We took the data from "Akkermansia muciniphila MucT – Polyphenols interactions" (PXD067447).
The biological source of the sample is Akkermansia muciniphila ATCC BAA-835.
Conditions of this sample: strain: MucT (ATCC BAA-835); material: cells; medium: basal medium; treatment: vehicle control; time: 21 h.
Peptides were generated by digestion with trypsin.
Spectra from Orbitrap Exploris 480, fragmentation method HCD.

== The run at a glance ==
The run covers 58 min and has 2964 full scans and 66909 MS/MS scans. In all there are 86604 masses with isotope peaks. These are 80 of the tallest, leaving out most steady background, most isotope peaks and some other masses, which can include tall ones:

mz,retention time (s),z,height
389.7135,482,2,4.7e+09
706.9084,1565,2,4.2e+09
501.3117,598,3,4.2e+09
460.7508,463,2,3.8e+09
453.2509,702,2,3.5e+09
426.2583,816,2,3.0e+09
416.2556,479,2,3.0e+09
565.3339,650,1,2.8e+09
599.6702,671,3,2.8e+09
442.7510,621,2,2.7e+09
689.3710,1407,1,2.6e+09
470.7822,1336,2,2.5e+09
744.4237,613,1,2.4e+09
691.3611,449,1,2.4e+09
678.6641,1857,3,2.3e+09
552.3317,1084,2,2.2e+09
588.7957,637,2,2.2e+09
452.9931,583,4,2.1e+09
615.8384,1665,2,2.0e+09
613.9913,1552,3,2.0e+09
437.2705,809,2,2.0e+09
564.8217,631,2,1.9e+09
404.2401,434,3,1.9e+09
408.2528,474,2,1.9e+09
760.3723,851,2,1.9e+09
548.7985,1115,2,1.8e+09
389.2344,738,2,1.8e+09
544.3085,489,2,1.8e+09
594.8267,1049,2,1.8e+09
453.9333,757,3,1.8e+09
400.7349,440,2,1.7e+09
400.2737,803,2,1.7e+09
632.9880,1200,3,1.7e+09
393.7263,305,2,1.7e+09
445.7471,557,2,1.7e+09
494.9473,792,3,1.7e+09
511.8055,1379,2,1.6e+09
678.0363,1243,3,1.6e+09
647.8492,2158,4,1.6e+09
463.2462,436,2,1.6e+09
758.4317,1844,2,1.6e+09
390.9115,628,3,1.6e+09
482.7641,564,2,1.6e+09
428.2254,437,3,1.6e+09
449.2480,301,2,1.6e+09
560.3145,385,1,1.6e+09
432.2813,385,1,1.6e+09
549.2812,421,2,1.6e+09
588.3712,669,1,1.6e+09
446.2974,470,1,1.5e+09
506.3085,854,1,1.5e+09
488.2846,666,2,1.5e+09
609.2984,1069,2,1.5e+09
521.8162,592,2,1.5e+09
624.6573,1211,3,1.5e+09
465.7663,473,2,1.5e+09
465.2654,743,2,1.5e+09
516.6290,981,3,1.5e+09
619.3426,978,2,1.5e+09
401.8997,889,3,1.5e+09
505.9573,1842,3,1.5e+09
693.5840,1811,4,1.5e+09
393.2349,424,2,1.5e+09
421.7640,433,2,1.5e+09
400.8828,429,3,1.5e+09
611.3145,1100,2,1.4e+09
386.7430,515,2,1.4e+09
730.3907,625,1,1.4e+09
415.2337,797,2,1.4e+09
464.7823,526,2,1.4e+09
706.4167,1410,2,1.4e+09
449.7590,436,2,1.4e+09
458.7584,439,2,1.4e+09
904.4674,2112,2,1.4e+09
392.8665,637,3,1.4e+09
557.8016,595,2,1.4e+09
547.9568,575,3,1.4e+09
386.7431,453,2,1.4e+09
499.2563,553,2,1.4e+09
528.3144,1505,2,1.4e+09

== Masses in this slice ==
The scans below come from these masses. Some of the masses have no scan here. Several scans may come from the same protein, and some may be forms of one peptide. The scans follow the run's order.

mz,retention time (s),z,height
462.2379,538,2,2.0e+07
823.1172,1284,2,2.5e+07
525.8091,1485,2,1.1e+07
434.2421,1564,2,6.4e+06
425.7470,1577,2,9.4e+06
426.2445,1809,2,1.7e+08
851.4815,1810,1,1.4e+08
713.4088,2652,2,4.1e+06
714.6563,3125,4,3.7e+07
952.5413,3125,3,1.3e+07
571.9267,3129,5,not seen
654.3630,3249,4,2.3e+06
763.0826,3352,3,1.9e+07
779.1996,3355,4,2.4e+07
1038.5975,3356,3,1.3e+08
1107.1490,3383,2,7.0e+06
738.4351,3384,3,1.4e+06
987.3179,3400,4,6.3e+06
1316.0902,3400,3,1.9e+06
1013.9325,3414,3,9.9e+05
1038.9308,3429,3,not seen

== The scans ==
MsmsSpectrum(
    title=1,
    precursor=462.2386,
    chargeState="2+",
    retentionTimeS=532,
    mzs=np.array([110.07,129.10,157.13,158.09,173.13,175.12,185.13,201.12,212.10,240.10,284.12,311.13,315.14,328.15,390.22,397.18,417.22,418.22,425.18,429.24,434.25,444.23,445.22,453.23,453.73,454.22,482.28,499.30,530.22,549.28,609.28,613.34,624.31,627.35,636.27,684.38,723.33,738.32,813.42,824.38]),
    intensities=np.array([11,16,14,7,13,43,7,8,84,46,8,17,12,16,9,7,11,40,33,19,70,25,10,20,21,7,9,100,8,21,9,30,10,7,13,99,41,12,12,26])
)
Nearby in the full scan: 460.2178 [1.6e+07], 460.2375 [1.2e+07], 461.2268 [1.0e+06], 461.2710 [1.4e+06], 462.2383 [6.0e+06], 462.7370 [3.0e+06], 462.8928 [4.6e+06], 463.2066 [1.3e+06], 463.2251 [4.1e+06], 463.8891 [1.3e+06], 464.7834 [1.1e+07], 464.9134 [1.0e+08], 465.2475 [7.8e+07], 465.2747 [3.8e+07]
Assignments: 158.09 = y1-17, 175.12 = y1, 212.10 = a2, 240.10 = b2, 311.13 = b3, 397.18 = a4, 425.18 = b4, 453.23 = prec-18^2, 453.73 = prec-17^2, 482.28 = y4-17, 499.30 = y4, 613.34 = y5, 636.27 = b6, 684.38 = y6
ID: QE[-18.0106]ANPNLR (prob. 65%)
Protein: Type II secretion system protein (Amuc_1584, B2ULL7), if the peptide is right

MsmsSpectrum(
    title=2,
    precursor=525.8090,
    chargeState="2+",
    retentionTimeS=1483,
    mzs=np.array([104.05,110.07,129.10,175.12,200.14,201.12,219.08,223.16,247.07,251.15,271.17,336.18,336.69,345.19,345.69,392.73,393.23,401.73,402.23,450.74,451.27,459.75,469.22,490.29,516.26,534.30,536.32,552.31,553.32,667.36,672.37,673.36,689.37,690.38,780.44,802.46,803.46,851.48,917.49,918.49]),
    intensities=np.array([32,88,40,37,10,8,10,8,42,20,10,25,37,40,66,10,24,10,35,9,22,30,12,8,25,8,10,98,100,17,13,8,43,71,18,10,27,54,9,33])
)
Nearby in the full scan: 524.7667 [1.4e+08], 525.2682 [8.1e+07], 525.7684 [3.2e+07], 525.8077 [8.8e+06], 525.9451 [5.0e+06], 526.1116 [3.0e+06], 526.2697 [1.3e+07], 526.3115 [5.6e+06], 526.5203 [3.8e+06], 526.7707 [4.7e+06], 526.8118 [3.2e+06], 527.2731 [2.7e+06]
Assignments: 104.05 = imm(M), 175.12 = y1, 200.14 = b2, 271.17 = b3, 490.29 = y8^2, 536.32 = y4, 667.36 = y5, 780.44 = y6, 851.48 = y7
ID: AKALMIFTR (prob. 99%)
Protein: Type II secretion system protein (Amuc_1584, B2ULL7)
Looks chimeric with: MDLHTYLR/2 at m/z 524.77, with 247.07 = b2, 451.27 = y3, 552.31 = y4, 689.37 = y5, 802.46 = y6

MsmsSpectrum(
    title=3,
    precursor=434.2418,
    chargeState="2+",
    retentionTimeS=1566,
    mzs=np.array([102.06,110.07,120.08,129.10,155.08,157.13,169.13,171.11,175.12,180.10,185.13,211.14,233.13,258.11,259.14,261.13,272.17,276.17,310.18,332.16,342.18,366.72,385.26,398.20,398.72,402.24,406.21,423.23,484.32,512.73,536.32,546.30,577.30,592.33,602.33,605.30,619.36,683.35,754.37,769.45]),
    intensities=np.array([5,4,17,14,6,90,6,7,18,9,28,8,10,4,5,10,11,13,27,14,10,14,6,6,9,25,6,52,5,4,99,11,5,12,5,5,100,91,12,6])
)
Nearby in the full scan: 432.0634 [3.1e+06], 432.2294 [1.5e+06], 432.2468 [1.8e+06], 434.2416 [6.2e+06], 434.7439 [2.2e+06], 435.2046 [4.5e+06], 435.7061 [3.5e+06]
Against scan 2, the neutral mass is about 183.13 Da lighter. Shared peaks include scan 2's y1 and y4. Shifted by that mass, divided by the ion's charge: that scan's y8^2 to 398.72 (y6^2 here).
Assignments: 120.08 = imm(F), 157.13 = a2, 175.12 = y1, 185.13 = b2, 233.13 = int(LM[+15.9949]-28), 259.14 = y2-17, 261.13 = int(LM[+15.9949]), 276.17 = y2, 310.18 = y5-64^2, 332.16 = b3, 342.18 = y5^2, 366.72 = y6-64^2, 398.72 = y6^2, 402.24 = prec-64^2, 406.21 = y3-17, 423.23 = y3, 536.32 = y4, 619.36 = y5-64, 683.35 = y5
ID: ALM[+15.9949]IFTR (prob. 99%)
Protein: Type II secretion system protein (Amuc_1584, B2ULL7)

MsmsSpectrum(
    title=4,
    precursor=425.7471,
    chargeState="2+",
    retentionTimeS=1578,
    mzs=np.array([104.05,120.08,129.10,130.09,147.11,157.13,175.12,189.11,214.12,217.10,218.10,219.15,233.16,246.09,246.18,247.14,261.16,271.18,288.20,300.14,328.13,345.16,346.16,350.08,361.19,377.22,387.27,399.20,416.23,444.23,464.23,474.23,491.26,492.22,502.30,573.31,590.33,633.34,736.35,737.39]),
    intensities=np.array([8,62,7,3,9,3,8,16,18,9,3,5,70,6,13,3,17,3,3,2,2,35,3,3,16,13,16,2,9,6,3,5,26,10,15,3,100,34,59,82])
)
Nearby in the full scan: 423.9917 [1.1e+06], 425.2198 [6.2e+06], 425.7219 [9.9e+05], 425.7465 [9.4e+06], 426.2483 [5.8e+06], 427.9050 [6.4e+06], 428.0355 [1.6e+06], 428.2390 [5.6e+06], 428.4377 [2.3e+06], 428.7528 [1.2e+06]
Assignments: 104.05 = imm(M), 120.08 = imm(F), 129.10 = y1-18, 130.09 = y1-17, 147.11 = y1, 214.12 = int(VN), 218.10 = int(NM-28), 219.15 = int(FV-28), 233.16 = a2, 246.09 = int(NM), 246.18 = y2, 247.14 = int(FV), 261.16 = b2, 345.16 = int(VNM), 361.19 = int(FVN), 377.22 = y3, 444.23 = int(VNMV), 474.23 = y4-17, 491.26 = y4, 573.31 = y5-17, 590.33 = y5
ID: LFVNMVK (prob. 99%)
Protein: Type II secretion system protein (Amuc_1584, B2ULL7)

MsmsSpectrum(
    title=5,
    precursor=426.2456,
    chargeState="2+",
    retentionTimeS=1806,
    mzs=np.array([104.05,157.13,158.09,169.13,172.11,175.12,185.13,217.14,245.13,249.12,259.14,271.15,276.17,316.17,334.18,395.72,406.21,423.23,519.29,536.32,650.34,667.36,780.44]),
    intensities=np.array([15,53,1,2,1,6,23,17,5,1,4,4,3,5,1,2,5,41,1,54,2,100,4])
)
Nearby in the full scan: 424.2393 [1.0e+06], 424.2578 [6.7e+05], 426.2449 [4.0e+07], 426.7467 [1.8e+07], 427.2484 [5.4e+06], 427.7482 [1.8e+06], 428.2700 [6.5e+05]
Compared with scan 3, the neutral mass is about 15.99 Da lighter. Shared peaks include scan 3's b2, y1, y2, y3 and y4. Shifted by that mass, divided by the ion's charge: that scan's b3 to 316.17, y5 to 667.36, y5^2 to 334.18.
Assignments: 104.05 = imm(M), 157.13 = a2, 158.09 = y1-17, 175.12 = y1, 185.13 = b2, 217.14 = int(LM-28), 245.13 = int(LM), 249.12 = int(FT), 259.14 = y2-17, 276.17 = y2, 316.17 = b3, 334.18 = y5^2, 406.21 = y3-17, 423.23 = y3, 519.29 = y4-17, 536.32 = y4, 650.34 = y5-17, 667.36 = y5, 780.44 = y6
ID: ALMIFTR (prob. 99%)
Protein: Type II secretion system protein (Amuc_1584, B2ULL7)

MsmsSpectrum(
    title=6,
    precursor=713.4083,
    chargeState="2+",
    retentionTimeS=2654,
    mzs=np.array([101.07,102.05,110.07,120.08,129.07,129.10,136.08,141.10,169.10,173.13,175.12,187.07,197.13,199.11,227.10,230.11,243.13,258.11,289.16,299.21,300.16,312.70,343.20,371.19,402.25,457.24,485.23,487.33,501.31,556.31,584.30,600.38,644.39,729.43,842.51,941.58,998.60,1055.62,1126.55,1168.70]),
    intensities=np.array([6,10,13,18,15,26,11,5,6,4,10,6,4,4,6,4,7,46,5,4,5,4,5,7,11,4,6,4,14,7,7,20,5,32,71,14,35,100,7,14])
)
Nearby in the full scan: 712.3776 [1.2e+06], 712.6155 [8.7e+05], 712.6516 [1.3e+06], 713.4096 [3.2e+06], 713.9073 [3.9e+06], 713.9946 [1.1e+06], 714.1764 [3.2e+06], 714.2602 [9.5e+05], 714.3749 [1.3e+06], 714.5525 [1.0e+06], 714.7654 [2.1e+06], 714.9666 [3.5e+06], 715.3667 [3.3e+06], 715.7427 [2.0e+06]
Assignments: 101.07 = a2, 102.05 = imm(E), 129.07 = b2, 175.12 = y1, 187.07 = int(GE), 230.11 = a3, 243.13 = int(EL), 258.11 = b3, 289.16 = y2, 300.16 = int(GEL), 371.19 = b4, 402.25 = y3, 501.31 = y4, 556.31 = a7, 584.30 = b7, 600.38 = y5, 729.43 = y6, 842.51 = y7, 941.58 = y8, 998.60 = y9, 1055.62 = y10, 1168.70 = y11
ID: AGELGGVLEVVLNR (prob. 99%)
Protein: Type II secretion system protein (Amuc_1584, B2ULL7)

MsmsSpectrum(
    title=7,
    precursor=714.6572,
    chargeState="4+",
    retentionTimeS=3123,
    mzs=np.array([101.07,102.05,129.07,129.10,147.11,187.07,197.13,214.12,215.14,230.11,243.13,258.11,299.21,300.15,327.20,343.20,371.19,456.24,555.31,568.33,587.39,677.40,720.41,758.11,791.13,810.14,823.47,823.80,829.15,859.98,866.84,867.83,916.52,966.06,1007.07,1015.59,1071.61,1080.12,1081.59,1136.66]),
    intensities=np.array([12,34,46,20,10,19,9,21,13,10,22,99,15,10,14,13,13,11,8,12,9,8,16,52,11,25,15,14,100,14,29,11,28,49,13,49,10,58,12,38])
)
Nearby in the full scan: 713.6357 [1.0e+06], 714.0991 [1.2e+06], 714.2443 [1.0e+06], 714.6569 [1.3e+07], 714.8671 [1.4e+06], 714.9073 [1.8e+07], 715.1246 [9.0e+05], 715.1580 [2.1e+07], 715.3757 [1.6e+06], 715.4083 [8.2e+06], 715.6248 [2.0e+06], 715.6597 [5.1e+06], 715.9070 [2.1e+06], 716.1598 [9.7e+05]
Against scan 6, this peptide measures about 1429.80 Da heavier. The peaks in common include that scan's b2, b3 and b4.
Assignments: 101.07 = a2, 102.05 = imm(E), 129.07 = b2, 129.10 = y1-18, 147.11 = y1, 187.07 = int(GE), 214.12 = int(GGV), 215.14 = int(EL-28), 230.11 = a3, 243.13 = int(EL), 258.11 = b3, 300.15 = int(GEL), 327.20 = int(VLN), 343.20 = a4, 371.19 = b4, 568.33 = y9^2, 587.39 = y5, 677.40 = y17^3, 720.41 = y18^3, 758.11 = y19^3, 791.13 = y20^3, 810.14 = y21^3, 829.15 = y22^3, 859.98 = y14^2, 866.84 = y23^3, 916.52 = y15^2, 966.06 = y16^2, 1007.07 = y17-17^2, 1015.59 = y17^2, 1071.61 = y18-17^2, 1080.12 = y18^2, 1136.66 = y19^2
ID: AGELGGVLEVVLNRLAEYQEKAQKLK (prob. 99%)
Protein: Type II secretion system protein (Amuc_1584, B2ULL7)

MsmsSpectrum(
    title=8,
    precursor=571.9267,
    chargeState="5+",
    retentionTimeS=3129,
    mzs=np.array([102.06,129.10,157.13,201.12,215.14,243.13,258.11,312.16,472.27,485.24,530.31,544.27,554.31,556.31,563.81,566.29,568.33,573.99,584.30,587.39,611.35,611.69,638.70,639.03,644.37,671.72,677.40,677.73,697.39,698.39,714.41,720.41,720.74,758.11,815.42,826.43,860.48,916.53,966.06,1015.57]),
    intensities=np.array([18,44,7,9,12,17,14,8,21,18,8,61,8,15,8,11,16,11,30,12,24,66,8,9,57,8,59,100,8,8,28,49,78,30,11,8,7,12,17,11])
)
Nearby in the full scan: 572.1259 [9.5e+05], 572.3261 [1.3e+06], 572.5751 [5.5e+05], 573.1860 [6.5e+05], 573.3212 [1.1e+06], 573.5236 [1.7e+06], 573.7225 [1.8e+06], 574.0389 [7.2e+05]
The same neutral mass as scan 7, in a different charge state and at about the same time. Recurring here: scan 7's b3, y5, y9^2, y15^2, y16^2, y17^3, y18^3 and y19^3.
Assignments: 102.06 = imm(E), 129.10 = y1-18, 258.11 = b3, 485.24 = b6, 556.31 = a7, 566.29 = b7-18, 568.33 = y9^2, 584.30 = b7, 587.39 = y5, 611.35 = y15^3, 644.37 = y16^3, 677.40 = y17^3, 677.73 = y17^3 iso1, 697.39 = b8, 720.41 = y18^3, 720.74 = y18^3 iso1, 758.11 = y19^3, 826.43 = b9, 916.53 = y15^2, 966.06 = y16^2
ID: AGELGGVLEVVLNRLAEYQEKAQKLK (prob. 90%)
Protein: Type II secretion system protein (Amuc_1584, B2ULL7)

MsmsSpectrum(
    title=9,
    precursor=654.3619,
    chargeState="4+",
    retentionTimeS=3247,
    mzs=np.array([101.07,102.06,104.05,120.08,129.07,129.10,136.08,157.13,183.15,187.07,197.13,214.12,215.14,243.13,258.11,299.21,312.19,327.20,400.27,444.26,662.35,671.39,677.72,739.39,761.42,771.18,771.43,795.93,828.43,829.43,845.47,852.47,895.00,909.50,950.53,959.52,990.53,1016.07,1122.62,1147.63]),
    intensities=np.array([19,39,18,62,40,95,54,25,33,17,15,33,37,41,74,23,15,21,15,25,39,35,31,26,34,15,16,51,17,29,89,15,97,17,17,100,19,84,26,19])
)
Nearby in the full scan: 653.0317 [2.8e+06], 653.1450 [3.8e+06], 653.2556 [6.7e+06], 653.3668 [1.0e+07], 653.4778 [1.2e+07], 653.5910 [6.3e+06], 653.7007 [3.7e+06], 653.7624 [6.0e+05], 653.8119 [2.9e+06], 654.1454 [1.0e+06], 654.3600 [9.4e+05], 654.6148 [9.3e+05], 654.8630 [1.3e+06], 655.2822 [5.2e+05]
Relative to scan 8, this peptide measures about 241.18 Da lighter. The peaks in common include scan 8's b3. Moved by the same mass, divided by the ion's charge: scan 8's y15^2 to 795.93 (y13^2 here), y16^2 to 845.47 (y14^2 here), y19^3 to 677.72 (y17^3 here).
Assignments: 101.07 = a2, 102.06 = imm(E), 129.07 = b2, 129.10 = y1-18, 136.08 = imm(Y), 187.07 = int(GE), 214.12 = int(GGV), 215.14 = int(EL-28), 243.13 = int(EL), 258.11 = b3, 327.20 = int(VLN), 677.72 = y17^3, 739.39 = y12^2, 795.93 = y13^2, 845.47 = y14^2, 852.47 = b17-17^2, 895.00 = y15^2, 950.53 = y16-18^2, 959.52 = y16^2, 1016.07 = y17^2, 1122.62 = y20^2
ID: AGELGGVLEVVLNRLAEYQEKAQK (prob. 90%)
Protein: Type II secretion system protein (Amuc_1584, B2ULL7)

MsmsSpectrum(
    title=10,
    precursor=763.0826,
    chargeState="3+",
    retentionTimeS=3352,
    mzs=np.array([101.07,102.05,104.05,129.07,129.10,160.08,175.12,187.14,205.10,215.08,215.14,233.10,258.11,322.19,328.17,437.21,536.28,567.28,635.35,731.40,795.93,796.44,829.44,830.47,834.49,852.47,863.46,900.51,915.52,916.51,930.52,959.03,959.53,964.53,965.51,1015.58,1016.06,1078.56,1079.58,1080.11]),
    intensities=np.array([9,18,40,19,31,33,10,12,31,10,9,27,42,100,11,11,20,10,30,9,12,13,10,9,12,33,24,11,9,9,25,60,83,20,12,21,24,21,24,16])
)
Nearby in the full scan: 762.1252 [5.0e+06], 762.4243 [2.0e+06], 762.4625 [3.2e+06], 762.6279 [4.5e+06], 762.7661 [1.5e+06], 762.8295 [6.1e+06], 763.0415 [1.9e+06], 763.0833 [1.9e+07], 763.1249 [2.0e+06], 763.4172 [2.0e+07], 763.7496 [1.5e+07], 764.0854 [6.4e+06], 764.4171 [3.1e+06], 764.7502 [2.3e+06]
Relative to scan 9, this peptide measures about 327.19 Da lighter. Shared peaks include scan 9's b2 and b3. Moved by the same mass, divided by the ion's charge: scan 9's y15^2 to 731.40 (y12^2 here), y16^2 to 795.93 (y13^2 here), y17^2 to 852.47 (y14^2 here), y20^2 to 959.03 (y17^2 here).
Assignments: 101.07 = a2, 102.05 = imm(E), 129.07 = b2, 129.10 = y1-18, 258.11 = b3, 567.28 = y4, 731.40 = y12^2, 795.93 = y13^2, 796.44 = y13^2 iso1, 852.47 = y14^2, 930.52 = y16^2, 959.03 = y17^2, 959.53 = y17^2 iso1, 1015.58 = y18^2
ID: AGELGGVLEVVLNRLAEYQEK (prob. 90%)
Protein: Type II secretion system protein (Amuc_1584, B2ULL7)

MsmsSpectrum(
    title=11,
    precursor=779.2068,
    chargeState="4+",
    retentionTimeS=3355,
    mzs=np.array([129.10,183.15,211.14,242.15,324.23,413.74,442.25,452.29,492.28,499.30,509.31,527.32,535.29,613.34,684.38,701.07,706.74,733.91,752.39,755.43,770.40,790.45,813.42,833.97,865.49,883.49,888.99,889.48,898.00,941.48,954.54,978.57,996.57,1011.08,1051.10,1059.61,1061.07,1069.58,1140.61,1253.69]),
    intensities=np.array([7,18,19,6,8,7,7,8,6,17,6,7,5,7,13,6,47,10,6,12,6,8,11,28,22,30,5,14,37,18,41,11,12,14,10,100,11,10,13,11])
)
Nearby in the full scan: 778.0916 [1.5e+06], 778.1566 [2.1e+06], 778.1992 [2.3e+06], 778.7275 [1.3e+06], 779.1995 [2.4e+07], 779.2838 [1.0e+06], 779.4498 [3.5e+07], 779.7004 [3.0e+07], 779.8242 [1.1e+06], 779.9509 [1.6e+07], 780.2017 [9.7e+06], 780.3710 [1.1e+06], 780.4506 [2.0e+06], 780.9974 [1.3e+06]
Assignments: 183.15 = int(LP-28), 211.14 = int(LP), 242.15 = b2, 324.23 = int(LPL), 452.29 = int(PLLQ), 499.30 = y4, 509.31 = b5-18, 527.32 = b5, 535.29 = y9^2, 613.34 = y5, 684.38 = y6, 706.74 = y19^3, 733.91 = y13^2, 755.43 = b7, 790.45 = y14^2, 813.42 = y7, 833.97 = y15^2, 865.49 = b9-18, 883.49 = b9, 888.99 = y16-18^2, 889.48 = y16-17^2, 898.00 = y16^2, 941.48 = y8, 954.54 = y17^2, 978.57 = b10-18, 996.57 = b10, 1011.08 = y18^2, 1051.10 = y19-17^2, 1059.61 = y19^2, 1069.58 = y9, 1140.61 = y10, 1253.69 = y11
ID: QLATLIDAGLPLLQSLNVLAKQEANPNLR (prob. 90%)
Protein: Type II secretion system protein (Amuc_1584, B2ULL7)

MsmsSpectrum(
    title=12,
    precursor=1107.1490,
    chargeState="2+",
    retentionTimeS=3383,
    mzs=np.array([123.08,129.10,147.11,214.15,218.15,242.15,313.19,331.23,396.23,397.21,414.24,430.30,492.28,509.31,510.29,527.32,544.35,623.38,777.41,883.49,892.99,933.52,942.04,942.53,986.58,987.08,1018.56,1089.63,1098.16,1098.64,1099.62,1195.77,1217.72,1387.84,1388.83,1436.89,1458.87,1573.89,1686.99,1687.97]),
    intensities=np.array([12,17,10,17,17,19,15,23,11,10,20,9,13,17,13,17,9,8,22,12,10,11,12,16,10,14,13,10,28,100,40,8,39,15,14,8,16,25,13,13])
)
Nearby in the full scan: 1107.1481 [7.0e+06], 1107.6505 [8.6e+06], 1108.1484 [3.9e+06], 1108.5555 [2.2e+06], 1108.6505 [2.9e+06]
Assignments: 129.10 = y1-18, 147.11 = y1, 214.15 = a2, 218.15 = y2, 242.15 = b2, 313.19 = b3, 331.23 = y3, 396.23 = b4-18, 397.21 = b4-17, 414.24 = b4, 430.30 = y4, 509.31 = b5-18, 510.29 = b5-17, 527.32 = b5, 544.35 = y5, 623.38 = b6-17, 777.41 = b7, 986.58 = y19^2, 987.08 = y19^2 iso1, 1018.56 = b10, 1098.64 = prec-17^2, 1436.89 = y14, 1573.89 = y15, 1686.99 = y16
ID: QLATLIDAGLPLLQSLNVLAK plus a sodium ion in place of a proton (+21.982 Da), site not determined (prob. 90%)
Protein: Type II secretion system protein (Amuc_1584, B2ULL7)

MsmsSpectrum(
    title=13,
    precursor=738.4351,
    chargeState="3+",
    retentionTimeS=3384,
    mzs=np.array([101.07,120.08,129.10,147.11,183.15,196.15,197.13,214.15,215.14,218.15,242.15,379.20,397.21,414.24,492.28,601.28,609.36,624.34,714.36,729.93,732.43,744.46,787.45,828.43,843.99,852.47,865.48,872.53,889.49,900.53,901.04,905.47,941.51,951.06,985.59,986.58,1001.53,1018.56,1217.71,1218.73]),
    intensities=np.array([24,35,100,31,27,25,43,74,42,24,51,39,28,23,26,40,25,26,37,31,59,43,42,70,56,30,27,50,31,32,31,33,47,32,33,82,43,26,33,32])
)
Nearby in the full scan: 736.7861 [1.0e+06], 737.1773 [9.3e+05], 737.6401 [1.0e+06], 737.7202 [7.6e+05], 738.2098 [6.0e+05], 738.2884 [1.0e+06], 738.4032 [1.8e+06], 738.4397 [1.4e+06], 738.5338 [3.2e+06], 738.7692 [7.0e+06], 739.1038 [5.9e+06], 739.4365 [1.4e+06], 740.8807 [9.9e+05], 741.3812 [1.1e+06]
Same neutral mass as scan 12, at another charge and at about the same time. Shared peaks include that scan's b2, b4, b10, y1, y2 and y19^2.
Assignments: 101.07 = a1, 129.10 = y1-18, 147.11 = y1, 197.13 = int(TL-18), 214.15 = a2, 215.14 = int(TL), 218.15 = y2, 242.15 = b2, 397.21 = b4-17, 414.24 = b4, 732.43 = prec-18^3, 744.46 = y7, 787.45 = y15^2, 843.99 = y16^2, 872.53 = y8, 900.53 = y17^2, 905.47 = b9, 951.06 = y18^2, 985.59 = y9, 986.58 = y19^2, 1001.53 = b10-17, 1018.56 = b10
ID: QLATLIDAGLPLLQSLNVLAK with a sodium ion in place of a proton (+21.982 Da) (unlocalised) (prob. 90%)
Protein: Type II secretion system protein (Amuc_1584, B2ULL7)

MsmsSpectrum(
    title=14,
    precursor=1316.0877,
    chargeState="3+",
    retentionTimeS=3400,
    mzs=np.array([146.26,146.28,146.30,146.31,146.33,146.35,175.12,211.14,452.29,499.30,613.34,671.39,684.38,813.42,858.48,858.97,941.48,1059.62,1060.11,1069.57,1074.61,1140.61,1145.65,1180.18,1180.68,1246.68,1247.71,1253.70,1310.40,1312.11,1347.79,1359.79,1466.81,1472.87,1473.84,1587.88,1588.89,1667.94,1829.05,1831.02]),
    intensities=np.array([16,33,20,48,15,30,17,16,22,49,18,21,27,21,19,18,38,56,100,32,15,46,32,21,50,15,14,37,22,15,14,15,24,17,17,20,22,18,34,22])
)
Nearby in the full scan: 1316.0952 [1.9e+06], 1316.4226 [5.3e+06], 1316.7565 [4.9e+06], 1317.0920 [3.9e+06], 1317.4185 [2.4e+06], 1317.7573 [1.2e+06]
Relative to scan 11, this peptide measures about 832.44 Da heavier. Shared peaks include that scan's y5, y6, y7, y8, y9, y10, y11 and y19^2. Moved by the same mass: that scan's b2 to 1074.61 (b9 here), b5 to 1359.79 (b12 here), b7 to 1587.88 (b14 here), b10 to 1829.05 (b17 here).
Assignments: 175.12 = y1, 211.14 = int(LP), 452.29 = int(PLLQ), 499.30 = y4, 613.34 = y5, 671.39 = b12-18^2, 684.38 = y6, 813.42 = y7, 858.48 = b16^2, 941.48 = y8, 1059.62 = y19^2, 1069.57 = y9, 1074.61 = b9, 1140.61 = y10, 1145.65 = b10, 1180.18 = y22^2, 1180.68 = y22^2 iso1, 1246.68 = b11, 1253.70 = y11, 1310.40 = prec-17^3, 1359.79 = b12, 1466.81 = y13, 1472.87 = b13, 1587.88 = b14, 1588.89 = b14 iso1, 1829.05 = b17
ID: ALMIFTRQLATLIDAGLPLLQSLNVLAKQEANPNLR (prob. 99%)
Protein: Type II secretion system protein (Amuc_1584, B2ULL7)

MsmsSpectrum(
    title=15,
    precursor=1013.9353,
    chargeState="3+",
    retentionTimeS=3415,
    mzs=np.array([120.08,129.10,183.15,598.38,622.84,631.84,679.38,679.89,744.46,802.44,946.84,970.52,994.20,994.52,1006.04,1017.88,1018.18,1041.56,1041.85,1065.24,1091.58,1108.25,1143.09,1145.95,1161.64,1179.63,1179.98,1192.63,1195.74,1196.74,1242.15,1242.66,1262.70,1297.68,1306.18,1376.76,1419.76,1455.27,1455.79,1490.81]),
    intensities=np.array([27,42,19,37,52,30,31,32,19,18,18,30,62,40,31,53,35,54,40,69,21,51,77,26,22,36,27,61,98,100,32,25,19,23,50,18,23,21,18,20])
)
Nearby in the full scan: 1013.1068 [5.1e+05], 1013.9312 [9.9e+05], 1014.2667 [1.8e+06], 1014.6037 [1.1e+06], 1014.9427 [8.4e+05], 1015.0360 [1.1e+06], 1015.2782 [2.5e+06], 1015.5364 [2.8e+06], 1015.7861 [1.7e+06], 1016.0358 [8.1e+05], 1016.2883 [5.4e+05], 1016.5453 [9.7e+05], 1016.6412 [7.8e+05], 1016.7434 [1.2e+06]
Assignments: 120.08 = imm(F), 129.10 = y1-18, 598.38 = y11^2, 622.84 = b11-18^2, 631.84 = b11^2, 679.38 = b12-18^2, 679.89 = b12-17^2, 744.46 = y7, 802.44 = b14^2, 1161.64 = b10, 1195.74 = y11, 1196.74 = y11 iso1, 1262.70 = b11
ID: ALM[+15.9949]IFTRQLATLIDAGLPLLQSLNVLAK (prob. 60%)
Protein: Type II secretion system protein (Amuc_1584, B2ULL7), if the peptide is right

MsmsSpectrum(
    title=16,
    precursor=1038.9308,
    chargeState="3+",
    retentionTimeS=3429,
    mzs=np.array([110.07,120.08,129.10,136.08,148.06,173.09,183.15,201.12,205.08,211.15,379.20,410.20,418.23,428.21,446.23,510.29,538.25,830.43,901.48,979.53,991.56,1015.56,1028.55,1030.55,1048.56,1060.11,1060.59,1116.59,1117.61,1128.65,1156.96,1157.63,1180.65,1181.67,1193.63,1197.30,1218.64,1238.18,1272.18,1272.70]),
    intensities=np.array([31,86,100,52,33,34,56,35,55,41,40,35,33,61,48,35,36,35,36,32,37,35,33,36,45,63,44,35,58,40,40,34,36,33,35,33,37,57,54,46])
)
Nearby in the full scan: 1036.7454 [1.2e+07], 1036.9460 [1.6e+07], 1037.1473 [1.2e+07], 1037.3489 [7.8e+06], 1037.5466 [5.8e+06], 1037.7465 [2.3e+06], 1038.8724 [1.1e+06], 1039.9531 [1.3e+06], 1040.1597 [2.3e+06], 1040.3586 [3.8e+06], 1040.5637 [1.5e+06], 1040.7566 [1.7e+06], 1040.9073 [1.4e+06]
Assignments: 510.29 = b5-17, 979.53 = b10-17, 1060.11 = y19^2, 1180.65 = y22^2, 1238.18 = y23^2
ID: QLATLIDAGLPLLQSLN[+0.9840]VLAKQEANPNLR (prob. 15%); else QLATLIDAGLPLLQSLNVLAKQ[+0.9840]EANPNLR (prob. 5%); else QLATLIDAGLPLLQSLNVLAKQEAN[+0.9840]PNLR (prob. 5%); else QLATLIDAGLPLLQ[+0.9840]SLNVLAKQEANPNLR (prob. 5%)
Protein: Type II secretion system protein (Amuc_1584, B2ULL7), if the peptide is right

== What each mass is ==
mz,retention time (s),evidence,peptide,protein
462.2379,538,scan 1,QE[-18.0106]ANPNLR (uncertain),"Type II secretion system protein (B2ULL7), if the peptide is right"
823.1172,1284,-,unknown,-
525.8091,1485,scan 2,AKALMIFTR,Type II secretion system protein (B2ULL7)
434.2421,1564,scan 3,ALM[+15.9949]IFTR,Type II secretion system protein (B2ULL7)
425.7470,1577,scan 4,LFVNMVK,Type II secretion system protein (B2ULL7)
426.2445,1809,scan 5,ALMIFTR,Type II secretion system protein (B2ULL7)
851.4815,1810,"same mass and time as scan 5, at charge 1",ALMIFTR,Type II secretion system protein (B2ULL7)
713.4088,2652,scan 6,AGELGGVLEVVLNR,Type II secretion system protein (B2ULL7)
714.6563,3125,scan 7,AGELGGVLEVVLNRLAEYQEKAQKLK,Type II secretion system protein (B2ULL7)
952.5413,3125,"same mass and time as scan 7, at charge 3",AGELGGVLEVVLNRLAEYQEKAQKLK,Type II secretion system protein (B2ULL7)
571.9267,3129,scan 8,AGELGGVLEVVLNRLAEYQEKAQKLK,Type II secretion system protein (B2ULL7)
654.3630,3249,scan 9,AGELGGVLEVVLNRLAEYQEKAQK,Type II secretion system protein (B2ULL7)
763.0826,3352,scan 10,AGELGGVLEVVLNRLAEYQEK,Type II secretion system protein (B2ULL7)
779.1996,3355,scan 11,QLATLIDAGLPLLQSLNVLAKQEANPNLR,Type II secretion system protein (B2ULL7)
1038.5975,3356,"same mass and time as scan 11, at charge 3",QLATLIDAGLPLLQSLNVLAKQEANPNLR,Type II secretion system protein (B2ULL7)
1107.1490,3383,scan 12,QLATLIDAGLPLLQSLNVLAK with a sodium ion in place of a proton (+21.982 Da) (unlocalised),Type II secretion system protein (B2ULL7)
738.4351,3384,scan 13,QLATLIDAGLPLLQSLNVLAK with a sodium ion in place of a proton (+21.982 Da); the site is not settled,Type II secretion system protein (B2ULL7)
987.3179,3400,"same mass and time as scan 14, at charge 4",ALMIFTRQLATLIDAGLPLLQSLNVLAKQEANPNLR,Type II secretion system protein (B2ULL7)
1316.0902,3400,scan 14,ALMIFTRQLATLIDAGLPLLQSLNVLAKQEANPNLR,Type II secretion system protein (B2ULL7)
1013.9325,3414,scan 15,ALM[+15.9949]IFTRQLATLIDAGLPLLQSLNVLAK (uncertain),"Type II secretion system protein (B2ULL7), if the peptide is right"
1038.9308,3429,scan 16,QLATLIDAGLPLLQSLN[+0.9840]VLAKQEANPNLR (only a guess),"Type II secretion system protein (B2ULL7), if the peptide is right"

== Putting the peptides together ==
- Scans 2, 3, 4, 5, 6, 7, 8, 9, 10, 11, 12, 13 and 14: 10 peptides of Type II secretion system protein (Amuc_1584, B2ULL7). These scans cover residues 76-113 and 143-175 of its 422 residues. Scans 1, 15 and 16 may belong here too.